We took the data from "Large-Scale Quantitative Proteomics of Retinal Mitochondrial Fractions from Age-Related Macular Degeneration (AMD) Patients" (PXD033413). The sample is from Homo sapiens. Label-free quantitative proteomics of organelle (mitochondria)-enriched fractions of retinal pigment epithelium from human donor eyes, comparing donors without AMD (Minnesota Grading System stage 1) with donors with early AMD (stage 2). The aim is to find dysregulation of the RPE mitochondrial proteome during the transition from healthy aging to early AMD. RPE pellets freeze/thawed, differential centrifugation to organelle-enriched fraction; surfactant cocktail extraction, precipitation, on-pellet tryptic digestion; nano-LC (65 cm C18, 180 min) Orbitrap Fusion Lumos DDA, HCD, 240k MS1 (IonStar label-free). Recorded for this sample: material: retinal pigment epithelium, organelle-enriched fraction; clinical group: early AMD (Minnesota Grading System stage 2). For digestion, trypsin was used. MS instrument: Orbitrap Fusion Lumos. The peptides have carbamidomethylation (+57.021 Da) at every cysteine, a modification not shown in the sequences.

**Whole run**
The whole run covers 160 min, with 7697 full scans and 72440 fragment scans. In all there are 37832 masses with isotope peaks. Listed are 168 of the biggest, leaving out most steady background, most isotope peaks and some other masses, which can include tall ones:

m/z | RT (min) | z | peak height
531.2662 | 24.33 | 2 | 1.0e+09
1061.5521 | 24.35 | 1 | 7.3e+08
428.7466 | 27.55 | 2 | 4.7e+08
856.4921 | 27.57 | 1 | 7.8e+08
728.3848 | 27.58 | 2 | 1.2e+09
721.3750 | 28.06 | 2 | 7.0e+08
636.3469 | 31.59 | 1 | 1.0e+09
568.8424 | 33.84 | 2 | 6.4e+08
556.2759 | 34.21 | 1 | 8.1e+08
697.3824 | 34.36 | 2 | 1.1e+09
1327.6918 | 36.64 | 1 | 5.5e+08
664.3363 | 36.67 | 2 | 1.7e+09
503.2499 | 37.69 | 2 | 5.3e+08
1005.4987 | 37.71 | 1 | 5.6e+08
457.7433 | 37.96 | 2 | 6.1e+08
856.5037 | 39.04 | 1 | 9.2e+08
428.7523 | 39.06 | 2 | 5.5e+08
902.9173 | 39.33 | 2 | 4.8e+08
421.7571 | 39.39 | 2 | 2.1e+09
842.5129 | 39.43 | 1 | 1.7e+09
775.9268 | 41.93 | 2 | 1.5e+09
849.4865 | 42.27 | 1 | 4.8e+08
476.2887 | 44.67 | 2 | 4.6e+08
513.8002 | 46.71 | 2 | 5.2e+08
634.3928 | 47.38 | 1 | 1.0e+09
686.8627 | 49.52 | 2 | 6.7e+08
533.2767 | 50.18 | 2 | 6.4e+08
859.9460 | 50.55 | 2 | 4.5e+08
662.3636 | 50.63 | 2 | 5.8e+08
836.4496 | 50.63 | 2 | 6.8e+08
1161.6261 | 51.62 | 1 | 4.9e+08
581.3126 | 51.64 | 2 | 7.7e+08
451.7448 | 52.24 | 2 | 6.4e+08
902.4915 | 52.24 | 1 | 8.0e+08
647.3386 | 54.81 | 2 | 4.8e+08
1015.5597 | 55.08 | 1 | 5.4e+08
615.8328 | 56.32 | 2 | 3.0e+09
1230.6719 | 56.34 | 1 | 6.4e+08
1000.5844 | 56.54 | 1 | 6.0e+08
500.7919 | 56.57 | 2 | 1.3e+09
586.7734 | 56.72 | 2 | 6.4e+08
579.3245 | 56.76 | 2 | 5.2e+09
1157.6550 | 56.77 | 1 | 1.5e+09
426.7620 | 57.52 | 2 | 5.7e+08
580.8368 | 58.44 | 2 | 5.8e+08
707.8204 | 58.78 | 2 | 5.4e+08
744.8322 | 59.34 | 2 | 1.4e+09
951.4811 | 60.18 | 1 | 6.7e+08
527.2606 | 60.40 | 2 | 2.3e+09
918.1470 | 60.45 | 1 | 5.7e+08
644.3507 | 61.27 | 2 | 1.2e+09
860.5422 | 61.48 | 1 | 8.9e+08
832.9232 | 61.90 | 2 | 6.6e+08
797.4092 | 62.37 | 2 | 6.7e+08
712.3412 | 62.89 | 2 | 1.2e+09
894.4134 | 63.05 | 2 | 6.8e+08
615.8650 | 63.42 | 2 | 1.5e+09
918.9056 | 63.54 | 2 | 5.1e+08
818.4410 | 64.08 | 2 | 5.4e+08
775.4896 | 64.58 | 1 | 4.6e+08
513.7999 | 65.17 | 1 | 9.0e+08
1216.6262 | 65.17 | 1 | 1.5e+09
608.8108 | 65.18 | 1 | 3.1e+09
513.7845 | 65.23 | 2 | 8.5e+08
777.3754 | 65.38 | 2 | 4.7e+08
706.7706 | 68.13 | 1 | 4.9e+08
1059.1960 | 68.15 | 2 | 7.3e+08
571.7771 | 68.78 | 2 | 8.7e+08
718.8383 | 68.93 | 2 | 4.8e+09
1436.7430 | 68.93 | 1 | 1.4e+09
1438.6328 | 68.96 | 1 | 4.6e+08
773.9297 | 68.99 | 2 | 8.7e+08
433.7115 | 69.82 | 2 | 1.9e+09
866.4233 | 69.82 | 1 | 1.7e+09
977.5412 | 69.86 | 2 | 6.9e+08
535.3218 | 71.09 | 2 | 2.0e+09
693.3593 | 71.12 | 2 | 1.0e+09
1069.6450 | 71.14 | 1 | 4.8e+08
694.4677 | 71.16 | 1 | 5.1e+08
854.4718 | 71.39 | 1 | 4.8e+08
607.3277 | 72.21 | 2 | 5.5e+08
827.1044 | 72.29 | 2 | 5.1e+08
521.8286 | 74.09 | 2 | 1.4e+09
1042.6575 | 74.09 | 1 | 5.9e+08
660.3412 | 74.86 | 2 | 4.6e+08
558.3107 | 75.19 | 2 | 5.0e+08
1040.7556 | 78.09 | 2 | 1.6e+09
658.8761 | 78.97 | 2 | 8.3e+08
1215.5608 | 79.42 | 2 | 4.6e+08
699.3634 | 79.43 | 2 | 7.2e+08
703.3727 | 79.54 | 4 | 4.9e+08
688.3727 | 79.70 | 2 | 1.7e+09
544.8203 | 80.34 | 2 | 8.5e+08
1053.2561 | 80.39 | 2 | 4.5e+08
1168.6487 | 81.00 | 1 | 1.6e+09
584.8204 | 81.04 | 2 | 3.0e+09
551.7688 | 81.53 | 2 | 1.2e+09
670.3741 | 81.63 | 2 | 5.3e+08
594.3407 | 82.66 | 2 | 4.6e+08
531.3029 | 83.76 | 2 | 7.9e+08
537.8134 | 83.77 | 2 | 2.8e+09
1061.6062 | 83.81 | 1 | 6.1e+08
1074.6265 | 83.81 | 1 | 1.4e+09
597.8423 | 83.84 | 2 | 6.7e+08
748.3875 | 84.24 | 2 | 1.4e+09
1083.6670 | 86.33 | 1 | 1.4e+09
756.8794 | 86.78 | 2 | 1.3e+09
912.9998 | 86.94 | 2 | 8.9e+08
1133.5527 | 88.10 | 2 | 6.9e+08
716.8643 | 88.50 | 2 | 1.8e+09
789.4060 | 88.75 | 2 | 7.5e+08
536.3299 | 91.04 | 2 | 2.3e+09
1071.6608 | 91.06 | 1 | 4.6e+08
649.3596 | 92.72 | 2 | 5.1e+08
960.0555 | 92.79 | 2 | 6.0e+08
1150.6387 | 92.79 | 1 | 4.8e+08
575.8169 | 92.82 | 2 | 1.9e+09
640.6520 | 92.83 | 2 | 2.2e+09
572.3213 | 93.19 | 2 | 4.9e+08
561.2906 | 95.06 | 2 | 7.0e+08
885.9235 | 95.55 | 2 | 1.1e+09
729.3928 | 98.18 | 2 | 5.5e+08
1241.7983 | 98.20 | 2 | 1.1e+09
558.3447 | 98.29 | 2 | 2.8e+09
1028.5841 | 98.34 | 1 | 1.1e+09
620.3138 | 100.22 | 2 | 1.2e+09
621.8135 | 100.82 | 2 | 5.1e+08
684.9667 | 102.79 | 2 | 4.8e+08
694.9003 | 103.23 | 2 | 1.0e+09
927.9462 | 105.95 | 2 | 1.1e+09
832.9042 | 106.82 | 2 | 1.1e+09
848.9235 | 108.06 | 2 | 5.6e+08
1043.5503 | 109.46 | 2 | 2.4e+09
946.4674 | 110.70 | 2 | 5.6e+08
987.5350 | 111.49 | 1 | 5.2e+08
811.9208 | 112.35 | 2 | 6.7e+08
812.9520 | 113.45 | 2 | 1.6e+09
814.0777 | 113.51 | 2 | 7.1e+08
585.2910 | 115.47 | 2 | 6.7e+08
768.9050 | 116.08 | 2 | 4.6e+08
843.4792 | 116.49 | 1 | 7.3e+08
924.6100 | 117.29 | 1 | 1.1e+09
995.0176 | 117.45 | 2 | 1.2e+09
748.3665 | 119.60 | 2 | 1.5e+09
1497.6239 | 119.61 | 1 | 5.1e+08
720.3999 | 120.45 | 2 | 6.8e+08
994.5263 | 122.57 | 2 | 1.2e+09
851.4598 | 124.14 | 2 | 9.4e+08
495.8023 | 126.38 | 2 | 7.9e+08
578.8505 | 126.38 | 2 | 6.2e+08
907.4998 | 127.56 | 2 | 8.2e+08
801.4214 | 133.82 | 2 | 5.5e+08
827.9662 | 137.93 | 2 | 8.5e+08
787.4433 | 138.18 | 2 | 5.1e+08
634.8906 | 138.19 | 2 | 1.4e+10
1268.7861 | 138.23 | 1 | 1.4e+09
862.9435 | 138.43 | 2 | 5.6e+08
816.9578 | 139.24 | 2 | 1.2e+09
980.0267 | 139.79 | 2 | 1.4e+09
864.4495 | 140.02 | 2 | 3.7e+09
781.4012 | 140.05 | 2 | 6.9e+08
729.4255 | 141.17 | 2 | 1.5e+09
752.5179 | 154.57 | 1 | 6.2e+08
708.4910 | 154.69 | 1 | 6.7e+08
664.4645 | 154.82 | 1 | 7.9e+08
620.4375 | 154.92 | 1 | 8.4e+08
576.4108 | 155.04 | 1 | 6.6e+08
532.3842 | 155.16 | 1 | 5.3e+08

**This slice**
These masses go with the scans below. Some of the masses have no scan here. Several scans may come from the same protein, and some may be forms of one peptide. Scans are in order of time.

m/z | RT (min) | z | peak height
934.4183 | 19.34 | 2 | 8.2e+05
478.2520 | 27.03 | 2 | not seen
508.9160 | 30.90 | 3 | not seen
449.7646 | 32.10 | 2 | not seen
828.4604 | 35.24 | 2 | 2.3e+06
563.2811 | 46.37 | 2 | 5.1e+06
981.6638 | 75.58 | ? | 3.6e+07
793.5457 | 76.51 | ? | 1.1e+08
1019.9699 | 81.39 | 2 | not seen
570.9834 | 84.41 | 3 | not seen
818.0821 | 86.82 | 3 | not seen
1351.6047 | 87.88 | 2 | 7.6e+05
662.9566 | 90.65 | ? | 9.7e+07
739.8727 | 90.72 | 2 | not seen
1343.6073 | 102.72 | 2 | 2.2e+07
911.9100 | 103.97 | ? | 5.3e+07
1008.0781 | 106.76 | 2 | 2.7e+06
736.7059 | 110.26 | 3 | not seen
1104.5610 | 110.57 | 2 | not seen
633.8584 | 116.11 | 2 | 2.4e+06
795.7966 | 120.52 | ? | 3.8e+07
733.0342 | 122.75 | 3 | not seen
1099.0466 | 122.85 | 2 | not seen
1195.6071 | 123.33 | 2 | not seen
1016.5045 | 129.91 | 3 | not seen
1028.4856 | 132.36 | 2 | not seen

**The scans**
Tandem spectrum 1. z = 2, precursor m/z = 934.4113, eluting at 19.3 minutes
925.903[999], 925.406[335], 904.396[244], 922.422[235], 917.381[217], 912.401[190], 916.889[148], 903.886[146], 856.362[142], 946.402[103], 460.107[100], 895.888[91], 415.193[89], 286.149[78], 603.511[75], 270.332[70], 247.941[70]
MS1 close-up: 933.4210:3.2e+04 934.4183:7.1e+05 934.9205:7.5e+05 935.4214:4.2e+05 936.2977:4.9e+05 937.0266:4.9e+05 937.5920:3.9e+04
What it could be:
1. REEEMRDTNESTNTR (prob. 90%)
Source protein: Transmembrane emp24 domain-containing protein 10 (TMED10, P49755)
Marked peaks:
925.903[999] prec-NH3++, 925.406[335] prec-H2O++, 904.396[244] ?, 922.422[235] y_8, 917.381[217] ?, 912.401[190] ?, 916.889[148] ?, 903.886[146] ?, 856.362[142] y_14++, 946.402[103] b_7, 460.107[100] ?, 895.888[91] ?, 415.193[89] b_3, 286.149[78] b_2, 603.511[75] ?, 270.332[70] ?, 247.941[70] ?

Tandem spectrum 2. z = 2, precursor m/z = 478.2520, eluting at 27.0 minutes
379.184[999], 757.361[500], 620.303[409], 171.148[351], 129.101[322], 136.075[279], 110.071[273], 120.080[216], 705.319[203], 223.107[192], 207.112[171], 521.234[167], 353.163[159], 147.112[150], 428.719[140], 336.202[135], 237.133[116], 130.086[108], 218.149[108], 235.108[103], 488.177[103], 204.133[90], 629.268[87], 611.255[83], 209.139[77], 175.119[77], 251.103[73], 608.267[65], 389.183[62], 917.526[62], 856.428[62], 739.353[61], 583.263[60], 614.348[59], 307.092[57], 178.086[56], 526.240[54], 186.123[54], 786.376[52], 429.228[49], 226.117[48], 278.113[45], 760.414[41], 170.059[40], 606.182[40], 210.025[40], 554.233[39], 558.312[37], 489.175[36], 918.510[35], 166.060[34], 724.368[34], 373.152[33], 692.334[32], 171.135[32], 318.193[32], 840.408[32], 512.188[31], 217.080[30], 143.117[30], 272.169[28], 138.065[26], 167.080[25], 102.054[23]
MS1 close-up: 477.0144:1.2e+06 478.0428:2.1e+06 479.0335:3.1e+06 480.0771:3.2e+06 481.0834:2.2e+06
What it could be:
1. VVHVN(-17.03)GYGK (prob. 70%)
2. none of these (prob. 30%)
Source protein: Dihydrolipoyl dehydrogenase, mitochondrial (DLD, P09622), if the peptide is right
Marked peaks:
379.184[999] y_7++, 757.361[500] y_7, 620.303[409] y_6, 171.148[351] a_2, 129.101[322] y_1-H2O, 136.075[279] Imm-Y, 110.071[273] Imm-H, 120.080[216] ?, 705.319[203] ?, 223.107[192] ?, 207.112[171] ?, 521.234[167] y_5, 353.163[159] ?, 147.112[150] y_1, 428.719[140] y_8++, 336.202[135] b_3, 237.133[116] int. VH, 130.086[108] y_1-NH3, 218.149[108] ?, 235.108[103] ?, 488.177[103] ?, 204.133[90] y_2, 629.268[87] ?, 611.255[83] ?, 209.139[77] int. VH-CO, 175.119[77] ?, 251.103[73] ?, 608.267[65] ?, 389.183[62] ?, 917.526[62] ?, 856.428[62] y_8, 739.353[61] ?, 583.263[60] ?, 614.348[59] ?, 307.092[57] ?, 178.086[56] ?, 526.240[54] ?, 186.123[54] y_2-H2O, 786.376[52] ?, 429.228[49] ?, 226.117[48] ?, 278.113[45] int. GYG, 760.414[41] ?, 170.059[40] ?, 606.182[40] ?, 210.025[40] ?, 554.233[39] ?, 558.312[37] ?, 489.175[36] ?, 918.510[35] ?, 166.060[34] ?, 724.368[34] ?, 373.152[33] ?, 692.334[32] ?, 171.135[32] ?, 318.193[32] b_3-H2O, 840.408[32] ?, 512.188[31] ?, 217.080[30] ?, 143.117[30] ?, 272.169[28] ?, 138.065[26] ?, 167.080[25] ?, 102.054[23] ?

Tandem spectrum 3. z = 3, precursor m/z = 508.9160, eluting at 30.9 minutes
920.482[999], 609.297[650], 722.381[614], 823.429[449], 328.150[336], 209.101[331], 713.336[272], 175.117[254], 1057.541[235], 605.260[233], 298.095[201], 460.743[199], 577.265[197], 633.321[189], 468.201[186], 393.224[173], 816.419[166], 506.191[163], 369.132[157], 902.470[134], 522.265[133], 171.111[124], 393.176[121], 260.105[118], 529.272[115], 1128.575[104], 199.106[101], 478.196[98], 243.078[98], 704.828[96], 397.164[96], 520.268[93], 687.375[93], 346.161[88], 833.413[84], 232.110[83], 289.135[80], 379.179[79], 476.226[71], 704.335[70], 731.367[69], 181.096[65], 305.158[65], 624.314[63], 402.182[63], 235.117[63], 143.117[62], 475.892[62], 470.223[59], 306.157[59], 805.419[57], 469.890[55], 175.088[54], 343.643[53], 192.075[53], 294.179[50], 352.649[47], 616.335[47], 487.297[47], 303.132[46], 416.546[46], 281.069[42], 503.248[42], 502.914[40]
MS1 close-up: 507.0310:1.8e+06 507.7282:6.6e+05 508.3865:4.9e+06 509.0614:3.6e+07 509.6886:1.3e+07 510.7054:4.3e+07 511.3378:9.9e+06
What it could be:
1. VCHAHPTLSEAFR (prob. 99%)
Source protein: Dihydrolipoyl dehydrogenase, mitochondrial (DLD, P09622)
Marked peaks:
920.482[999] y_8, 609.297[650] y_5, 722.381[614] y_6, 823.429[449] y_7, 328.150[336] ?, 209.101[331] int. HA, 713.336[272] y_12++, 175.117[254] y_1, 1057.541[235] y_9, 605.260[233] b_5, 298.095[201] int. CH, 460.743[199] y_8++, 577.265[197] a_5, 633.321[189] y_11++, 468.201[186] b_4, 393.224[173] y_3, 816.419[166] ?, 506.191[163] int. CHAH, 369.132[157] int. CHA, 902.470[134] y_8-H2O, 522.265[133] y_4, 171.111[124] int. PT-CO, 393.176[121] b_7-H2O++, 260.105[118] b_2, 529.272[115] y_9++, 1128.575[104] y_10, 199.106[101] int. PT, 478.196[98] ?, 243.078[98] ?, 704.828[96] y_12-NH3++, 397.164[96] b_3, 520.268[93] y_9-H2O++, 687.375[93] ?, 346.161[88] int. HAH, 833.413[84] ?, 232.110[83] a_2, 289.135[80] ?, 379.179[79] ?, 476.226[71] y_12+++ iso1, 704.335[70] y_12-H2O++, 731.367[69] ?, 181.096[65] int. PT-H2O, 305.158[65] ?, 624.314[63] y_11-H2O++, 402.182[63] b_7++, 235.117[63] int. HP, 143.117[62] ?, 475.892[62] y_12+++, 470.223[59] ?, 306.157[59] int. AHP, 805.419[57] y_7-H2O, 469.890[55] ?, 175.088[54] ?, 343.643[53] ?, 192.075[53] ?, 294.179[50] ?, 352.649[47] ?, 616.335[47] ?, 487.297[47] ?, 303.132[46] b_5++, 416.546[46] ?, 281.069[42] ?, 503.248[42] prec-H2O+++ iso1, 502.914[40] prec-H2O+++

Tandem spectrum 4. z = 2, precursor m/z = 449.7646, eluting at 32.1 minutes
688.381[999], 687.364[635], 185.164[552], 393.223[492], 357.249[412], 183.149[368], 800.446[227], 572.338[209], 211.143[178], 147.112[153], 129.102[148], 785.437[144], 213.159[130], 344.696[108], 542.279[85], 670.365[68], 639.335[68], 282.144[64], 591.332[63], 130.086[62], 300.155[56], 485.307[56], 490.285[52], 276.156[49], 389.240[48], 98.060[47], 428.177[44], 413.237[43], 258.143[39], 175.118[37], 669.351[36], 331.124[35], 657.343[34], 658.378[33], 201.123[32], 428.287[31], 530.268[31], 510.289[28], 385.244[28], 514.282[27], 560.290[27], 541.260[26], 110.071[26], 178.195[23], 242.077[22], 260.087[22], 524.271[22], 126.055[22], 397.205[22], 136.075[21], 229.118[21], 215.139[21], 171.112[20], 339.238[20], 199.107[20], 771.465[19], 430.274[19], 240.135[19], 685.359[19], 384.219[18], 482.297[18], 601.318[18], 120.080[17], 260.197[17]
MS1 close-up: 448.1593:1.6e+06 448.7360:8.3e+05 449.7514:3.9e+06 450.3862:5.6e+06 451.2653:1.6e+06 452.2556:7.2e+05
What it could be:
1. LPPTTLEK (prob. 99%)
Source protein: Zinc transporter ZIP12 (SLC39A12, Q504Y0)
Marked peaks:
688.381[999] y_6, 687.364[635] ?, 185.164[552] ?, 393.223[492] y_7++, 357.249[412] ?, 183.149[368] a_2, 800.446[227] ?, 572.338[209] ?, 211.143[178] b_2, 147.112[153] y_1, 129.102[148] y_1-H2O, 785.437[144] y_7, 213.159[130] ?, 344.696[108] y_6++, 542.279[85] int. PTTLE, 670.365[68] ?, 639.335[68] int. PPTTLE, 282.144[64] int. PTT-H2O, 591.332[63] y_5, 130.086[62] y_1-NH3, 300.155[56] int. PTT, 485.307[56] ?, 490.285[52] y_4, 276.156[49] y_2, 389.240[48] y_3, 98.060[47] ?, 428.177[44] ?, 413.237[43] int. PTTL, 258.143[39] y_2-H2O, 175.118[37] ?, 669.351[36] ?, 331.124[35] ?, 657.343[34] ?, 658.378[33] ?, 201.123[32] ?, 428.287[31] ?, 530.268[31] ?, 510.289[28] b_5, 385.244[28] ?, 514.282[27] ?, 560.290[27] ?, 541.260[26] ?, 110.071[26] ?, 178.195[23] ?, 242.077[22] ?, 260.087[22] ?, 524.271[22] ?, 126.055[22] ?, 397.205[22] int. PPTT, 136.075[21] ?, 229.118[21] ?, 215.139[21] int. TL, 171.112[20] int. PT-CO, 339.238[20] ?, 199.107[20] int. PT, 771.465[19] ?, 430.274[19] ?, 240.135[19] ?, 685.359[19] ?, 384.219[18] y_7-H2O++, 482.297[18] a_5, 601.318[18] ?, 120.080[17] ?, 260.197[17] ?
Probably mixed in: VLDSGAPIK (2+), giving 213.159 is b_2, 260.197 is y_2, 357.249 is y_3, 428.287 is y_4, 485.307 is y_5, 572.338 is y_6, 687.364 is y_7, 800.446 is y_8

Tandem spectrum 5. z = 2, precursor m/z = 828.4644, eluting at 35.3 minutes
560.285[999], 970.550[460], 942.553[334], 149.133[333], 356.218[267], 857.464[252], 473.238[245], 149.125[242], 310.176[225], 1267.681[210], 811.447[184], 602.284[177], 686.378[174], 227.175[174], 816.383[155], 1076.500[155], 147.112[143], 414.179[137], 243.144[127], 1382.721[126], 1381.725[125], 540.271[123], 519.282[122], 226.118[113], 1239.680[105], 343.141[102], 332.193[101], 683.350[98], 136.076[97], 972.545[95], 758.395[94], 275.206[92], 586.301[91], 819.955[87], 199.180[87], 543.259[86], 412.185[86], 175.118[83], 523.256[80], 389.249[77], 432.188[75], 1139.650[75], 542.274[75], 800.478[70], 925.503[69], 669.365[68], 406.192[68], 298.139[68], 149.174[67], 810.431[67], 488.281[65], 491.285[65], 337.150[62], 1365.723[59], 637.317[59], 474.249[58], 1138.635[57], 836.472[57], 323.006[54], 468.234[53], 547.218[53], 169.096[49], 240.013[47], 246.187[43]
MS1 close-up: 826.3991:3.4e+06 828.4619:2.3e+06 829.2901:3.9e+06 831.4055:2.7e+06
What it could be:
1. RAGVTCIVLPAENKK (prob. 99%)
Source protein: Lon protease homolog, mitochondrial (LONP1, P36776)
Marked peaks:
560.285[999] ?, 970.550[460] b_9, 942.553[334] a_9, 149.133[333] ?, 356.218[267] ?, 857.464[252] b_8, 473.238[245] ?, 149.125[242] ?, 310.176[225] ?, 1267.681[210] b_12, 811.447[184] ?, 602.284[177] ?, 686.378[174] y_6, 227.175[174] ?, 816.383[155] ?, 1076.500[155] ?, 147.112[143] y_1, 414.179[137] ?, 243.144[127] ?, 1382.721[126] b_13 iso1, 1381.725[125] b_13, 540.271[123] ?, 519.282[122] ?, 226.118[113] ?, 1239.680[105] a_12, 343.141[102] ?, 332.193[101] ?, 683.350[98] ?, 136.076[97] ?, 972.545[95] ?, 758.395[94] b_7, 275.206[92] y_2, 586.301[91] ?, 819.955[87] prec-NH3++, 199.180[87] ?, 543.259[86] ?, 412.185[86] int. PAEN, 175.118[83] ?, 523.256[80] ?, 389.249[77] y_3, 432.188[75] ?, 1139.650[75] ?, 542.274[75] ?, 800.478[70] ?, 925.503[69] ?, 669.365[68] ?, 406.192[68] ?, 298.139[68] int. PAE, 149.174[67] ?, 810.431[67] ?, 488.281[65] ?, 491.285[65] ?, 337.150[62] ?, 1365.723[59] ?, 637.317[59] ?, 474.249[58] ?, 1138.635[57] b_11, 836.472[57] ?, 323.006[54] ?, 468.234[53] ?, 547.218[53] ?, 169.096[49] ?, 240.013[47] ?, 246.187[43] ?

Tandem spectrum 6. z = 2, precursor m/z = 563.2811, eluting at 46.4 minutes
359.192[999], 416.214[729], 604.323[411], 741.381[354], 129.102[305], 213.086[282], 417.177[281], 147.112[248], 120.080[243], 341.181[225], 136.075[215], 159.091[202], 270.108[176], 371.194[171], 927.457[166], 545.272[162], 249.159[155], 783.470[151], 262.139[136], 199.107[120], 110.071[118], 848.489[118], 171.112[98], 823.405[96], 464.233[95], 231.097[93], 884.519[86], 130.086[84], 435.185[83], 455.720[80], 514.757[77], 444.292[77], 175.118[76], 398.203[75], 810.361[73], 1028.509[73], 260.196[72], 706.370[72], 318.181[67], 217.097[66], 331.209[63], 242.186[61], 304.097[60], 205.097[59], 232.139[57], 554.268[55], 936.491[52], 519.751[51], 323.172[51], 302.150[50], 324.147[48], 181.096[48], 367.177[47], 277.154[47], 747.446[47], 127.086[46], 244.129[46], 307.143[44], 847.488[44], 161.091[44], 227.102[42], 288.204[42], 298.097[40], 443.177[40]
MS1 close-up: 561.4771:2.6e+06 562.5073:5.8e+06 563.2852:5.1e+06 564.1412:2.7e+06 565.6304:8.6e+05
What it could be: unknown

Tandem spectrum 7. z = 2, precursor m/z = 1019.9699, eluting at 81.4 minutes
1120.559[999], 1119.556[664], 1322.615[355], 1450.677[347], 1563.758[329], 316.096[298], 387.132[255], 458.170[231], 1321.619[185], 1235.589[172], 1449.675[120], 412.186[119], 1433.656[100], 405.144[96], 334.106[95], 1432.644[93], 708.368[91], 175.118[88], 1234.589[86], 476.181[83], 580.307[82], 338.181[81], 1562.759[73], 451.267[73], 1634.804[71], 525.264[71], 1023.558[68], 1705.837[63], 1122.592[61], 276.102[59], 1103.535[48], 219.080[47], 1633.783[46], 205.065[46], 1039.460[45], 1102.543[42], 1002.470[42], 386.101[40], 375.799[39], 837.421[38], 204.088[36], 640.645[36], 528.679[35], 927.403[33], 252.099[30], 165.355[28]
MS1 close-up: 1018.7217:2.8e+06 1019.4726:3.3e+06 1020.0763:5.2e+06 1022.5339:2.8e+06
What it could be:
1. EGM(+15.99)AALQSDPWQQELYR selected as M+1 (prob. 90%)
Source protein: Very long-chain specific acyl-CoA dehydrogenase, mitochondrial (ACADVL, P49748)
Marked peaks:
1120.559[999] y_8 iso1, 1119.556[664] y_8, 1322.615[355] y_10 iso1, 1450.677[347] y_11 iso1, 1563.758[329] y_12 iso1, 316.096[298] b_3-H2O, 387.132[255] b_4-H2O, 458.170[231] b_5-H2O, 1321.619[185] y_10, 1235.589[172] y_9 iso1, 1449.675[120] y_11, 412.186[119] b_5-CH4SO, 1433.656[100] y_11-NH3 iso1, 405.144[96] b_4, 334.106[95] b_3, 1432.644[93] y_11-NH3, 708.368[91] y_5, 175.118[88] y_1, 1234.589[86] y_9, 476.181[83] b_5, 580.307[82] y_4, 338.181[81] y_2, 1562.759[73] y_12, 451.267[73] y_3, 1634.804[71] ?, 525.264[71] b_6-CH4SO, 1023.558[68] ?, 1705.837[63] ?, 1122.592[61] ?, 276.102[59] int. GM(+15.99)A, 1103.535[48] ?, 219.080[47] int. M(+15.99)A, 1633.783[46] y_13, 205.065[46] int. GM(+15.99), 1039.460[45] ?, 1102.543[42] ?, 1002.470[42] ?, 386.101[40] ?, 375.799[39] ?, 837.421[38] ?, 204.088[36] ?, 640.645[36] ?, 528.679[35] ?, 927.403[33] ?, 252.099[30] ?, 165.355[28] ?

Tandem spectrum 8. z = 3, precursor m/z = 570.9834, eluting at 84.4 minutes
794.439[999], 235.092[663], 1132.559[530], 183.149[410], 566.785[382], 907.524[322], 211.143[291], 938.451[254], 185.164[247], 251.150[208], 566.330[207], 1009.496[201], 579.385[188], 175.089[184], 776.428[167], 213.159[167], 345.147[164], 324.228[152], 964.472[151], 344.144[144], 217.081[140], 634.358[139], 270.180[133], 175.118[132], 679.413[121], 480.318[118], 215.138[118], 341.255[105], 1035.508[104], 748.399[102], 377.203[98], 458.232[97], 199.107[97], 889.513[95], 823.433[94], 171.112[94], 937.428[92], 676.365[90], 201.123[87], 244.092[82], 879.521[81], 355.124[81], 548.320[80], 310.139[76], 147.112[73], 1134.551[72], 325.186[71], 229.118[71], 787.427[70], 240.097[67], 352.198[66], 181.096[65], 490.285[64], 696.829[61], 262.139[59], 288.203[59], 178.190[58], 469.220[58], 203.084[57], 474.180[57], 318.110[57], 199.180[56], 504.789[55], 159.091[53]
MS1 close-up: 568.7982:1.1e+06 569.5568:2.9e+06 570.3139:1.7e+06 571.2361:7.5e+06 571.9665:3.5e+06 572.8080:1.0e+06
What it could be:
1. PLLVGVPASENPFKDK (prob. 99%)
Source protein: Guanine nucleotide-binding protein G(I)/G(S)/G(O) subunit gamma-7 (GNG7, O60262)
Marked peaks:
794.439[999] ?, 235.092[663] ?, 1132.559[530] y_10, 183.149[410] a_2, 566.785[382] y_10++, 907.524[322] ?, 211.143[291] b_2, 938.451[254] ?, 185.164[247] ?, 251.150[208] ?, 566.330[207] ?, 1009.496[201] ?, 579.385[188] b_6, 175.089[184] ?, 776.428[167] ?, 213.159[167] ?, 345.147[164] ?, 324.228[152] b_3, 964.472[151] y_8, 344.144[144] ?, 217.081[140] ?, 634.358[139] y_5, 270.180[133] int. LVG, 175.118[132] ?, 679.413[121] ?, 480.318[118] b_5, 215.138[118] ?, 341.255[105] ?, 1035.508[104] y_9, 748.399[102] y_6, 377.203[98] ?, 458.232[97] ?, 199.107[97] ?, 889.513[95] ?, 823.433[94] ?, 171.112[94] ?, 937.428[92] ?, 676.365[90] ?, 201.123[87] ?, 244.092[82] ?, 879.521[81] ?, 355.124[81] ?, 548.320[80] ?, 310.139[76] ?, 147.112[73] y_1, 1134.551[72] ?, 325.186[71] int. GVPA, 229.118[71] ?, 787.427[70] ?, 240.097[67] ?, 352.198[66] ?, 181.096[65] ?, 490.285[64] ?, 696.829[61] ?, 262.139[59] y_2, 288.203[59] ?, 178.190[58] ?, 469.220[58] ?, 203.084[57] ?, 474.180[57] ?, 318.110[57] ?, 199.180[56] ?, 504.789[55] ?, 159.091[53] ?

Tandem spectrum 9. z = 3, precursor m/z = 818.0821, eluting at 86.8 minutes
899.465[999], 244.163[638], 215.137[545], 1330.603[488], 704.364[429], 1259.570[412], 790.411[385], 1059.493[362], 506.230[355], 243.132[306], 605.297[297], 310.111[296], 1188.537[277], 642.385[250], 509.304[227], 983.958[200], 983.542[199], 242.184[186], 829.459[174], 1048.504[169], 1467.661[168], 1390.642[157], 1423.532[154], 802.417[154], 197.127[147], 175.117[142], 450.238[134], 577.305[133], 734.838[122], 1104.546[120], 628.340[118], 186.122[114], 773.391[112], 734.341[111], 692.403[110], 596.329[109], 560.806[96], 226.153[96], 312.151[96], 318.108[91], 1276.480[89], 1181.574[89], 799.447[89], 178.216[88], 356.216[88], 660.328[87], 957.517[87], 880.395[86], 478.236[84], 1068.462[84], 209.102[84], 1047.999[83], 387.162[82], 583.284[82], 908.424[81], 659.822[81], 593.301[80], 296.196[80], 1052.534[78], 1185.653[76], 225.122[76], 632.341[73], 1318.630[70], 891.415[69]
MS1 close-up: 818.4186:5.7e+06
What it could be:
1. EILKWEALHAAECPCGPSLIR selected as M+2 (prob. 99%)
Source protein: Holocytochrome c-type synthase (HCCS, P53701)
Marked peaks:
899.465[999] y_8, 244.163[638] ?, 215.137[545] a_2, 1330.603[488] y_12, 704.364[429] ?, 1259.570[412] y_11, 790.411[385] ?, 1059.493[362] y_9, 506.230[355] ?, 243.132[306] b_2, 605.297[297] ?, 310.111[296] ?, 1188.537[277] y_10, 642.385[250] y_6, 509.304[227] ?, 983.958[200] y_17++, 983.542[199] b_8, 242.184[186] int. LK, 829.459[174] ?, 1048.504[169] y_18++ iso1, 1467.661[168] y_13, 1390.642[157] ?, 1423.532[154] ?, 802.417[154] y_7, 197.127[147] ?, 175.117[142] y_1, 450.238[134] y_8++, 577.305[133] ?, 734.838[122] y_13++ iso1, 1104.546[120] y_19++, 628.340[118] ?, 186.122[114] ?, 773.391[112] ?, 734.341[111] y_13++, 692.403[110] ?, 596.329[109] b_10++, 560.806[96] b_9++, 226.153[96] ?, 312.151[96] ?, 318.108[91] ?, 1276.480[89] ?, 1181.574[89] ?, 799.447[89] b_6, 178.216[88] ?, 356.216[88] b_3, 660.328[87] ?, 957.517[87] ?, 880.395[86] ?, 478.236[84] ?, 1068.462[84] ?, 209.102[84] int. HA, 1047.999[83] y_18++, 387.162[82] int. WEA, 583.284[82] ?, 908.424[81] ?, 659.822[81] ?, 593.301[80] ?, 296.196[80] ?, 1052.534[78] ?, 1185.653[76] ?, 225.122[76] b_2-H2O, 632.341[73] ?, 1318.630[70] ?, 891.415[69] ?

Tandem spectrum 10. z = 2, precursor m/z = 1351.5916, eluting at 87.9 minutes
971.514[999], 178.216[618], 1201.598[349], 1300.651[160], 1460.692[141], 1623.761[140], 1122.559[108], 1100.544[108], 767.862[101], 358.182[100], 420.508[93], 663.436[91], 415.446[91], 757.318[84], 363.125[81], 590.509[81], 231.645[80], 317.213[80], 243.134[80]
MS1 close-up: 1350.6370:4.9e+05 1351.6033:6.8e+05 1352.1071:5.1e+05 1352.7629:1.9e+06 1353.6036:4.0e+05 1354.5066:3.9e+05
What it could be:
1. MTEEPLM(+15.99)CAYCVTEPGAGSDVAGIK (prob. 55%)
2. M(+15.99)TEEPLMCAYCVTEPGAGSDVAGIK (prob. 35%)
The doubt is over which residue is modified.
Source protein: Medium-chain specific acyl-CoA dehydrogenase, mitochondrial (ACADM, P11310)
Marked peaks (first sequence):
971.514[999] y_11, 178.216[618] ?, 1201.598[349] y_13, 1300.651[160] y_14, 1460.692[141] y_15, 1623.761[140] y_16, 1122.559[108] ?, 1100.544[108] y_12, 767.862[101] ?, 358.182[100] ?, 420.508[93] ?, 663.436[91] ?, 415.446[91] ?, 757.318[84] ?, 363.125[81] ?, 590.509[81] ?, 231.645[80] ?, 317.213[80] y_3, 243.134[80] ?

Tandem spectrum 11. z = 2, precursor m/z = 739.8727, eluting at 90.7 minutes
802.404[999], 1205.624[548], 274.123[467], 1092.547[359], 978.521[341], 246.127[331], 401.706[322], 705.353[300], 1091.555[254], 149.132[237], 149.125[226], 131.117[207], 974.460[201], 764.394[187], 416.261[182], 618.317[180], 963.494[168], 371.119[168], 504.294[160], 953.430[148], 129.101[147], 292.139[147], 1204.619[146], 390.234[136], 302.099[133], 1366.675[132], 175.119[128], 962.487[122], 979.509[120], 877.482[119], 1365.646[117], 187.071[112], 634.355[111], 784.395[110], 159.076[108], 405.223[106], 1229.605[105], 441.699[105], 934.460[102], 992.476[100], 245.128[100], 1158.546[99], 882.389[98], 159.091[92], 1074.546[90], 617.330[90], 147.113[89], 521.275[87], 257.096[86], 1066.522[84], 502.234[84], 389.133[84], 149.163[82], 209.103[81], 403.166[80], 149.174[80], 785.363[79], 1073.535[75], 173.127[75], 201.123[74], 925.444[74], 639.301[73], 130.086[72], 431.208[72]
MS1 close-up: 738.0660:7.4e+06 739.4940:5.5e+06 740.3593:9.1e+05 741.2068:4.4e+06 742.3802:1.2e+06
What it could be: unknown

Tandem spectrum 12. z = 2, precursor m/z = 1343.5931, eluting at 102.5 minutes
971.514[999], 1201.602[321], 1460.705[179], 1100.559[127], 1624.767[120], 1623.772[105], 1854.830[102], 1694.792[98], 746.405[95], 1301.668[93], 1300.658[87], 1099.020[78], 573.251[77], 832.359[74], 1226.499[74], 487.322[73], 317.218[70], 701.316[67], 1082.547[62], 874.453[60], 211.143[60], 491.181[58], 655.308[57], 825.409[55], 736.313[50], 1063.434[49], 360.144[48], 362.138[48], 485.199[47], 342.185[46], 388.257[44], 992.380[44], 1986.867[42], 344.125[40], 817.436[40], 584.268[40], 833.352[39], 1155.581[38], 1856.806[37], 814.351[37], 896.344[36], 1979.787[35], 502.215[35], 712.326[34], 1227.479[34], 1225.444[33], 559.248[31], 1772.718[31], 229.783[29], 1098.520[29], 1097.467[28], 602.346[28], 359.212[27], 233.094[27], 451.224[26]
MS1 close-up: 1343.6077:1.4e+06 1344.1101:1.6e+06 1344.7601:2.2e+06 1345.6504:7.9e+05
What it could be:
1. MTEEPLMCAYCVTEPGAGSDVAGIK (prob. 99%)
Source protein: Medium-chain specific acyl-CoA dehydrogenase, mitochondrial (ACADM, P11310)
Marked peaks:
971.514[999] y_11, 1201.602[321] y_13, 1460.705[179] y_15, 1100.559[127] y_12, 1624.767[120] y_16 iso1, 1623.772[105] y_16, 1854.830[102] y_18, 1694.792[98] y_17, 746.405[95] y_8, 1301.668[93] y_14 iso1, 1300.658[87] y_14, 1099.020[78] ?, 573.251[77] int. PLMCA, 832.359[74] b_7, 1226.499[74] b_10, 487.322[73] y_5, 317.218[70] y_3, 701.316[67] b_6, 1082.547[62] y_12-H2O, 874.453[60] y_10, 211.143[60] int. PL, 491.181[58] b_4, 655.308[57] ?, 825.409[55] ?, 736.313[50] int. PLMCAY, 1063.434[49] b_9, 360.144[48] ?, 362.138[48] b_3, 485.199[47] int. PGAGSD, 342.185[46] int. PLM, 388.257[44] y_4, 992.380[44] b_8, 1986.867[42] ?, 344.125[40] b_3-H2O, 817.436[40] y_9, 584.268[40] ?, 833.352[39] ?, 1155.581[38] ?, 1856.806[37] ?, 814.351[37] b_7-H2O, 896.344[36] ?, 1979.787[35] b_18-H2O, 502.215[35] int. PLMC, 712.326[34] ?, 1227.479[34] ?, 1225.444[33] ?, 559.248[31] ?, 1772.718[31] ?, 229.783[29] ?, 1098.520[29] y_21++, 1097.467[28] ?, 602.346[28] y_6, 359.212[27] ?, 233.094[27] b_2, 451.224[26] ?

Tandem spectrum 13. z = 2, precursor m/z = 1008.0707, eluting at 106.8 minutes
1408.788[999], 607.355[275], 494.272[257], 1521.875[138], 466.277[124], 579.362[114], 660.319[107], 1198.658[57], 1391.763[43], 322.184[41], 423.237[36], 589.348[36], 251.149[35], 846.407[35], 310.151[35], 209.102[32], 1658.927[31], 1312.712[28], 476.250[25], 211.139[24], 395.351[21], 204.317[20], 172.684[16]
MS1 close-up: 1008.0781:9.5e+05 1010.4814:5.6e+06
What it could be:
1. ALTAHLPLGQEVNLAQLAR (prob. 60%)
2. none of these (prob. 40%)
Source protein: Peroxisomal ATPase PEX6 (PEX6, Q13608), if the peptide is right
Marked peaks:
1408.788[999] y_13, 607.355[275] b_6, 494.272[257] b_5, 1521.875[138] y_14, 466.277[124] a_5, 579.362[114] a_6, 660.319[107] ?, 1198.658[57] y_11, 1391.763[43] y_13-NH3, 322.184[41] int. AHL, 423.237[36] int. LTAH, 589.348[36] b_6-H2O, 251.149[35] int. HL, 846.407[35] ?, 310.151[35] int. TAH, 209.102[32] int. AH, 1658.927[31] y_15, 1312.712[28] ?, 476.250[25] ?, 211.139[24] ?, 395.351[21] ?, 204.317[20] ?, 172.684[16] ?

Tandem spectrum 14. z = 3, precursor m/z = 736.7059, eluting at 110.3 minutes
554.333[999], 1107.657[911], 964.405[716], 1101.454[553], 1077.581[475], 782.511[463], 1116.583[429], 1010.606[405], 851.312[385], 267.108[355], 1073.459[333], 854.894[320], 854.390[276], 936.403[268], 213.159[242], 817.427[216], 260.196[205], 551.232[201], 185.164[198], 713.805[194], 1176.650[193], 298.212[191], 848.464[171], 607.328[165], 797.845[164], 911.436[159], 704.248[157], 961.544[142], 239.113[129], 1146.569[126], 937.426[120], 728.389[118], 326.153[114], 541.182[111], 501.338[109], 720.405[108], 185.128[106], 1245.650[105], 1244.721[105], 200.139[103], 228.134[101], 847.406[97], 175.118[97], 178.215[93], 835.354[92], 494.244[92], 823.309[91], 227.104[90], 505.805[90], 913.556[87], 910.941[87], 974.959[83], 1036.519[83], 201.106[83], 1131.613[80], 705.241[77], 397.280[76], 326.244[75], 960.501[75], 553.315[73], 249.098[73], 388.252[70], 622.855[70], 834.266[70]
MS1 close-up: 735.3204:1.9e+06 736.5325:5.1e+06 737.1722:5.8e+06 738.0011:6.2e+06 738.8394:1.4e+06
What it could be:
1. HENCYFLHPPMPALLQLK (prob. 99%)
Source protein: NAD-capped RNA hydrolase NUDT12 (NUDT12, Q9BQG2)
Marked peaks:
554.333[999] y_10++, 1107.657[911] y_10, 964.405[716] b_7, 1101.454[553] b_8, 1077.581[475] ?, 782.511[463] y_7, 1116.583[429] ?, 1010.606[405] y_9, 851.312[385] b_6, 267.108[355] b_2, 1073.459[333] a_8, 854.894[320] b_14++ iso1, 854.390[276] b_14++, 936.403[268] a_7, 213.159[242] ?, 817.427[216] ?, 260.196[205] y_2, 551.232[201] b_8++, 185.164[198] ?, 713.805[194] b_11++, 1176.650[193] ?, 298.212[191] int. ALL, 848.464[171] ?, 607.328[165] int. PPMPAL, 797.845[164] b_13++, 911.436[159] b_15++ iso1, 704.248[157] b_5, 961.544[142] ?, 239.113[129] a_2, 1146.569[126] ?, 937.426[120] ?, 728.389[118] ?, 326.153[114] int. PPM, 541.182[111] b_4, 501.338[109] y_4, 720.405[108] ?, 185.128[106] int. AL, 1245.650[105] ?, 1244.721[105] y_11, 200.139[103] ?, 228.134[101] ?, 847.406[97] ?, 175.118[97] ?, 178.215[93] ?, 835.354[92] ?, 494.244[92] int. PPMPA, 823.309[91] ?, 227.104[90] ?, 505.805[90] y_9++, 913.556[87] y_8, 910.941[87] b_15++, 974.959[83] b_16++, 1036.519[83] ?, 201.106[83] ?, 1131.613[80] ?, 705.241[77] ?, 397.280[76] ?, 326.244[75] ?, 960.501[75] ?, 553.315[73] ?, 249.098[73] b_2-H2O, 388.252[70] y_3, 622.855[70] y_11++, 834.266[70] ?

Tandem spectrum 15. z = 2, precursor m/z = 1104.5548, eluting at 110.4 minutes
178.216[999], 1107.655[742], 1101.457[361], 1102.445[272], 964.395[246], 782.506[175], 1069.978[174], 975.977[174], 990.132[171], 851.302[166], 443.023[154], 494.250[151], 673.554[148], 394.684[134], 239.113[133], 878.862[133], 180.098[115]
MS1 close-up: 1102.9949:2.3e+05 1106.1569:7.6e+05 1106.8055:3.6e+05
Same neutral mass as scan 14, at another charge and at about the same time. Shared peaks include that scan's b_6, b_7, b_8, y_7 and y_10.
What it could be:
1. HENCYFLHPPMPALLQLK (prob. 60%)
2. none of these (prob. 40%)
Source protein: NAD-capped RNA hydrolase NUDT12 (NUDT12, Q9BQG2), if the peptide is right
Marked peaks:
178.216[999] ?, 1107.655[742] y_10, 1101.457[361] b_8, 1102.445[272] ?, 964.395[246] b_7, 782.506[175] y_7, 1069.978[174] ?, 975.977[174] ?, 990.132[171] ?, 851.302[166] b_6, 443.023[154] ?, 494.250[151] ?, 673.554[148] ?, 394.684[134] ?, 239.113[133] a_2, 878.862[133] ?, 180.098[115] ?

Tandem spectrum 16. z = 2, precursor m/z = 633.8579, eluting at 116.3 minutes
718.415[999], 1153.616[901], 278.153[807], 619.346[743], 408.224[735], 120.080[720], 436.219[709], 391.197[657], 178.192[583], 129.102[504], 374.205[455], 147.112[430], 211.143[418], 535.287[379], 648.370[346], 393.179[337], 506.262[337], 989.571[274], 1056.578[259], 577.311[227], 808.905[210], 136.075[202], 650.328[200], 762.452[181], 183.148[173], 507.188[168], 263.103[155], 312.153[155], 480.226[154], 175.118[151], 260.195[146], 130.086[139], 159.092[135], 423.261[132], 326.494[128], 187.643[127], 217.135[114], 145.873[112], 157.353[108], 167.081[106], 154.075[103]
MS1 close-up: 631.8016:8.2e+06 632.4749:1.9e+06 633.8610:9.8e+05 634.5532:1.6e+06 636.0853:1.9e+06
What it could be:
1. IPD(-18.01)QLVILDMK (prob. 85%)
2. none of these (prob. 15%)
Source protein: Transmembrane emp24 domain-containing protein 10 (TMED10, P49755)
Marked peaks:
718.415[999] y_6, 1153.616[901] y_10, 278.153[807] y_2, 619.346[743] y_5, 408.224[735] a_4, 120.080[720] ?, 436.219[709] b_4, 391.197[657] ?, 178.192[583] ?, 129.102[504] y_1-H2O, 374.205[455] ?, 147.112[430] y_1, 211.143[418] b_2, 535.287[379] int. PD(-18.01)QLV, 648.370[346] b_6, 393.179[337] y_3, 506.262[337] y_4, 989.571[274] b_9, 1056.578[259] y_9, 577.311[227] y_10++, 808.905[210] ?, 136.075[202] ?, 650.328[200] ?, 762.452[181] ?, 183.148[173] a_2, 507.188[168] ?, 263.103[155] ?, 312.153[155] ?, 480.226[154] ?, 175.118[151] ?, 260.195[146] ?, 130.086[139] y_1-NH3, 159.092[135] ?, 423.261[132] ?, 326.494[128] ?, 187.643[127] ?, 217.135[114] ?, 145.873[112] ?, 157.353[108] ?, 167.081[106] ?, 154.075[103] ?

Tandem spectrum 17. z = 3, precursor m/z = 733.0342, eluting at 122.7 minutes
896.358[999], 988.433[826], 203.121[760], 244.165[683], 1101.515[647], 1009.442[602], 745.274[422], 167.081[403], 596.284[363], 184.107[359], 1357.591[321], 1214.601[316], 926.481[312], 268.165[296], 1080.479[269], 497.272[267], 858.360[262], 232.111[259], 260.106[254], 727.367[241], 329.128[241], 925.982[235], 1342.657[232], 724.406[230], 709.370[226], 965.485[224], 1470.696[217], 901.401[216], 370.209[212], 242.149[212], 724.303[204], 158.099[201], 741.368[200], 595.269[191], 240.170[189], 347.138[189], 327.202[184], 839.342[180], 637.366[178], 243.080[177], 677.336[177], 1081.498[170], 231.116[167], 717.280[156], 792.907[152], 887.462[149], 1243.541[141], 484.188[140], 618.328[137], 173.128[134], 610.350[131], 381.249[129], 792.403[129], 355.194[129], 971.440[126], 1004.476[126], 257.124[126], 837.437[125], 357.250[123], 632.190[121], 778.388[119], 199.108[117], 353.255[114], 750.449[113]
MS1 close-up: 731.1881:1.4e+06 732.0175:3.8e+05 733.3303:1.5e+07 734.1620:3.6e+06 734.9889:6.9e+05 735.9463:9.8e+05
What it could be:
1. QMSPGIIQQLLSCSCHLPK (prob. 99%)
Source protein: Zinc transporter ZIP12 (SLC39A12, Q504Y0)
Marked peaks:
896.358[999] ?, 988.433[826] y_8, 203.121[760] ?, 244.165[683] y_2, 1101.515[647] y_9, 1009.442[602] ?, 745.274[422] ?, 167.081[403] ?, 596.284[363] b_6-H2O, 184.107[359] ?, 1357.591[321] ?, 1214.601[316] y_10, 926.481[312] y_16++ iso1, 268.165[296] int. PGI, 1080.479[269] ?, 497.272[267] ?, 858.360[262] ?, 232.111[259] a_2, 260.106[254] b_2, 727.367[241] ?, 329.128[241] b_3-H2O, 925.982[235] y_16++, 1342.657[232] y_11, 724.406[230] ?, 709.370[226] b_7-H2O, 965.485[224] b_9-H2O, 1470.696[217] ?, 901.401[216] y_7, 370.209[212] int. IQQ, 242.149[212] ?, 724.303[204] ?, 158.099[201] ?, 741.368[200] y_6, 595.269[191] ?, 240.170[189] ?, 347.138[189] b_3, 327.202[184] ?, 839.342[180] ?, 637.366[178] int. PGIIQQ, 243.080[177] b_2-NH3, 677.336[177] ?, 1081.498[170] ?, 231.116[167] ?, 717.280[156] ?, 792.907[152] y_13++ iso1, 887.462[149] ?, 1243.541[141] ?, 484.188[140] b_5-NH3, 618.328[137] ?, 173.128[134] ?, 610.350[131] ?, 381.249[129] int. PGII, 792.403[129] y_13++, 355.194[129] int. SPGI, 971.440[126] ?, 1004.476[126] ?, 257.124[126] ?, 837.437[125] ?, 357.250[123] y_3, 632.190[121] ?, 778.388[119] ?, 199.108[117] ?, 353.255[114] ?, 750.449[113] ?

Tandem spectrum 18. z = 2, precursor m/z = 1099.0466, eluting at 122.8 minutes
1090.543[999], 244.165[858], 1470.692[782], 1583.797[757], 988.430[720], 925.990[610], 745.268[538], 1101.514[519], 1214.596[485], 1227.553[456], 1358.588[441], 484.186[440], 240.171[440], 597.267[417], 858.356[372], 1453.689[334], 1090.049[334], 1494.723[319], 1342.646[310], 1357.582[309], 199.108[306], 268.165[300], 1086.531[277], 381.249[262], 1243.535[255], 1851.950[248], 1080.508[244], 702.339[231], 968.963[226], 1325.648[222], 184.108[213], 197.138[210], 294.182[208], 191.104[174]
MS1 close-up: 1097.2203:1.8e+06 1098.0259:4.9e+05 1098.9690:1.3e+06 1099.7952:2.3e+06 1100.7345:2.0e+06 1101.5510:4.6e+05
The same neutral mass as scan 17, at another charge and at about the same time. Shared peaks include that scan's y_2, y_8, y_9, y_10, y_11 and y_16++.
What it could be:
1. QMSPGIIQQLLSCSCHLPK (prob. 90%)
Source protein: Zinc transporter ZIP12 (SLC39A12, Q504Y0)
Marked peaks:
1090.543[999] prec-NH3++, 244.165[858] y_2, 1470.692[782] ?, 1583.797[757] y_13, 988.430[720] y_8, 925.990[610] y_16++, 745.268[538] ?, 1101.514[519] y_9, 1214.596[485] y_10, 1227.553[456] ?, 1358.588[441] ?, 484.186[440] b_5-NH3, 240.171[440] ?, 597.267[417] b_6-NH3, 858.356[372] ?, 1453.689[334] y_12-NH3, 1090.049[334] prec-H2O++, 1494.723[319] ?, 1342.646[310] y_11, 1357.582[309] ?, 199.108[306] ?, 268.165[300] int. PGI, 1086.531[277] ?, 381.249[262] int. PGII, 1243.535[255] ?, 1851.950[248] ?, 1080.508[244] ?, 702.339[231] ?, 968.963[226] b_17-NH3++, 1325.648[222] ?, 184.108[213] ?, 197.138[210] ?, 294.182[208] ?, 191.104[174] ?

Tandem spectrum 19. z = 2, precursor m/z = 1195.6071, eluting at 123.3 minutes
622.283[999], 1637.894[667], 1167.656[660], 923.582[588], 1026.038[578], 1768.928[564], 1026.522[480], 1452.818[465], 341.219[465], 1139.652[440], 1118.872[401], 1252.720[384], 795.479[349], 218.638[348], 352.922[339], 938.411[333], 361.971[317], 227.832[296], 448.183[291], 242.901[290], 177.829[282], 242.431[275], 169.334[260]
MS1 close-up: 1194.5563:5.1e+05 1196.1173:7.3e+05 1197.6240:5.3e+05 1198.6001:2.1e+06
What it could be:
1. (-17.03)-QDLPNAMNAAEITDKLGLHSLR (prob. 90%)
Source protein: ADP-ribosylation factor 1 (ARF1, P84077) (or a close relative)
Marked peaks:
622.283[999] b_6, 1637.894[667] y_15, 1167.656[660] ?, 923.582[588] y_8, 1026.038[578] y_19++, 1768.928[564] y_16, 1026.522[480] ?, 1452.818[465] y_13, 341.219[465] ?, 1139.652[440] y_10, 1118.872[401] ?, 1252.720[384] y_11, 795.479[349] y_7, 218.638[348] ?, 352.922[339] ?, 938.411[333] b_9, 361.971[317] ?, 227.832[296] ?, 448.183[291] ?, 242.901[290] ?, 177.829[282] ?, 242.431[275] ?, 169.334[260] ?

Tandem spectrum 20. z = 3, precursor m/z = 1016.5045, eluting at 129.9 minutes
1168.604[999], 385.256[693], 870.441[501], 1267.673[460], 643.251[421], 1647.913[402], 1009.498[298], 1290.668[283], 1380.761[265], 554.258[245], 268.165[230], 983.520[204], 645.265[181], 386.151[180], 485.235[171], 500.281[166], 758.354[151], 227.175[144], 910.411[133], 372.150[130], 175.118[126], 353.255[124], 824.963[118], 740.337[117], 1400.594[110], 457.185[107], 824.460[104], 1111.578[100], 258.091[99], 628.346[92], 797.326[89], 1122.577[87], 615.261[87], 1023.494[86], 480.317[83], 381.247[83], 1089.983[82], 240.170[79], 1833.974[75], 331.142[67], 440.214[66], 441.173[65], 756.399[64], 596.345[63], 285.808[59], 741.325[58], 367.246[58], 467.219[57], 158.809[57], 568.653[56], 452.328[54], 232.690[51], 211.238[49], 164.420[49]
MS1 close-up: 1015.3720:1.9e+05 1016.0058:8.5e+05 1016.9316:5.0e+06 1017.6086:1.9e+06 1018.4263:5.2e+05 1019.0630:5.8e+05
What it could be:
1. DAQGLCIPCQAGEPGLLVGQINQQDPLR (prob. 99%)
Source protein: Long-chain fatty acid transport protein 1 (SLC27A1, Q6PCB7)
Marked peaks:
1168.604[999] y_10, 385.256[693] y_3, 870.441[501] y_7, 1267.673[460] y_11, 643.251[421] int. PCQAGE, 1647.913[402] y_15, 1009.498[298] ?, 1290.668[283] ?, 1380.761[265] y_12, 554.258[245] ?, 268.165[230] int. PGL, 983.520[204] y_8, 645.265[181] b_6, 386.151[180] int. PCQ, 485.235[171] b_5, 500.281[166] y_4, 758.354[151] b_7, 227.175[144] int. LL, 910.411[133] ?, 372.150[130] b_4, 175.118[126] y_1, 353.255[124] ?, 824.963[118] y_15++ iso1, 740.337[117] b_7-H2O, 1400.594[110] b_13, 457.185[107] int. PCQA, 824.460[104] y_15++, 1111.578[100] y_9, 258.091[99] int. PC, 628.346[92] y_5, 797.326[89] ?, 1122.577[87] ?, 615.261[87] ?, 1023.494[86] ?, 480.317[83] int. PGLLV, 381.247[83] int. PGLL, 1089.983[82] ?, 240.170[79] ?, 1833.974[75] y_17, 331.142[67] int. GLC, 440.214[66] ?, 441.173[65] ?, 756.399[64] y_6, 596.345[63] ?, 285.808[59] ?, 741.325[58] b_7-NH3, 367.246[58] y_3-H2O, 467.219[57] b_5-H2O, 158.809[57] ?, 568.653[56] ?, 452.328[54] ?, 232.690[51] ?, 211.238[49] ?, 164.420[49] ?

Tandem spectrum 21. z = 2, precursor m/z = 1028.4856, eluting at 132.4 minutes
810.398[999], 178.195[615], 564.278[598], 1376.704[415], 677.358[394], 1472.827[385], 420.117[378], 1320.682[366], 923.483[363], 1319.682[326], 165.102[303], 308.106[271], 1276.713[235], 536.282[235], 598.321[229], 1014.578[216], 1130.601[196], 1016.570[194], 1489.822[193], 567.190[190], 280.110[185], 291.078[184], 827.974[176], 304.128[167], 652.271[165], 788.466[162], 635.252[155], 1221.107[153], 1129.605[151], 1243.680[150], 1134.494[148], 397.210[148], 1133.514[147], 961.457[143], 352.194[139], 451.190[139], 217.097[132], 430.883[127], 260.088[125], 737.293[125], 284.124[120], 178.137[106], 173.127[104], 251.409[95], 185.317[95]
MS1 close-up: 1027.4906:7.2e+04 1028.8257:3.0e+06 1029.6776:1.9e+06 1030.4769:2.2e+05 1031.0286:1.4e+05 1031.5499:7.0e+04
What it could be:
1. FCSGDLGPEGILPDTHLLD (prob. 90%)
Source protein: Long-chain fatty acid transport protein 1 (SLC27A1, Q6PCB7)
Marked peaks:
810.398[999] y_7, 178.195[615] ?, 564.278[598] int. PDTHL, 1376.704[415] y_13, 677.358[394] int. PDTHLL, 1472.827[385] ?, 420.117[378] int. CSGD, 1320.682[366] y_12 iso1, 923.483[363] y_8, 1319.682[326] y_12, 165.102[303] ?, 308.106[271] b_2, 1276.713[235] ?, 536.282[235] ?, 598.321[229] y_5, 1014.578[216] ?, 1130.601[196] ?, 1016.570[194] ?, 1489.822[193] ?, 567.190[190] b_5, 280.110[185] a_2, 291.078[184] ?, 827.974[176] ?, 304.128[167] ?, 652.271[165] ?, 788.466[162] ?, 635.252[155] ?, 1221.107[153] ?, 1129.605[151] ?, 1243.680[150] ?, 1134.494[148] ?, 397.210[148] int. LGPE, 1133.514[147] ?, 961.457[143] ?, 352.194[139] ?, 451.190[139] int. PDTH, 217.097[132] ?, 430.883[127] ?, 260.088[125] int. SGD, 737.293[125] b_7, 284.124[120] int. GPE, 178.137[106] ?, 173.127[104] ?, 251.409[95] ?, 185.317[95] ?

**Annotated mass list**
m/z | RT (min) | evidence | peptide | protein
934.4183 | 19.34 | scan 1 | REEEMRDTNESTNTR | TMED10
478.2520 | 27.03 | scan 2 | VVHVN(-17.03)GYGK (uncertain) | DLD, if the peptide is right
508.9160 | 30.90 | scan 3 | VCHAHPTLSEAFR | DLD
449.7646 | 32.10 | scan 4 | LPPTTLEK | SLC39A12
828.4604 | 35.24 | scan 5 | RAGVTCIVLPAENKK | LONP1
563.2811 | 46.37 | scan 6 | not assigned | -
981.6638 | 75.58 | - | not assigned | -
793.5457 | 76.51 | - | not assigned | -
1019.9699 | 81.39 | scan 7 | EGM(+15.99)AALQSDPWQQELYR selected as M+1 | ACADVL
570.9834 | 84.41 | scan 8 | PLLVGVPASENPFKDK | GNG7
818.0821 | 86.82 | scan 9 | EILKWEALHAAECPCGPSLIR selected as M+2 | HCCS
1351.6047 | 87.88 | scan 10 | MTEEPLM(+15.99)CAYCVTEPGAGSDVAGIK (site uncertain) | ACADM
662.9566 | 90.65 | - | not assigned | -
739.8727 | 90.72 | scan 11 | not assigned | -
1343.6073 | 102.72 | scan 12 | MTEEPLMCAYCVTEPGAGSDVAGIK | ACADM
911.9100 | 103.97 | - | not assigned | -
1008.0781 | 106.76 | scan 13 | ALTAHLPLGQEVNLAQLAR (uncertain) | PEX6, if the peptide is right
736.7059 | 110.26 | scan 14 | HENCYFLHPPMPALLQLK | NUDT12
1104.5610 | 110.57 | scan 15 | HENCYFLHPPMPALLQLK (uncertain) | NUDT12, if the peptide is right
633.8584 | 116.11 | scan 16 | IPD(-18.01)QLVILDMK | TMED10
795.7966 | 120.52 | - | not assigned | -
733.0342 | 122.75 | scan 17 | QMSPGIIQQLLSCSCHLPK | SLC39A12
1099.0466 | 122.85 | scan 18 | QMSPGIIQQLLSCSCHLPK | SLC39A12
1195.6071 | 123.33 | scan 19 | (-17.03)-QDLPNAMNAAEITDKLGLHSLR | ARF1 (or a close relative)
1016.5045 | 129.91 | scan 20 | DAQGLCIPCQAGEPGLLVGQINQQDPLR | SLC27A1
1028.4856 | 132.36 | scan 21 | FCSGDLGPEGILPDTHLLD | SLC27A1

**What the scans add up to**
- Scans 1 and 16: 2 peptides of Transmembrane emp24 domain-containing protein 10 (TMED10, P49755). These scans cover residues 117-127 and 171-185 of its 219 residues.
- Scans 4, 17 and 18: 2 peptides of Zinc transporter ZIP12 (SLC39A12, Q504Y0). These scans cover residues 335-353 and 359-366 of its 691 residues.
- Scans 20 and 21: 2 peptides of Long-chain fatty acid transport protein 1 (SLC27A1, Q6PCB7). These scans cover residues 203-221 and 434-461 of its 646 residues.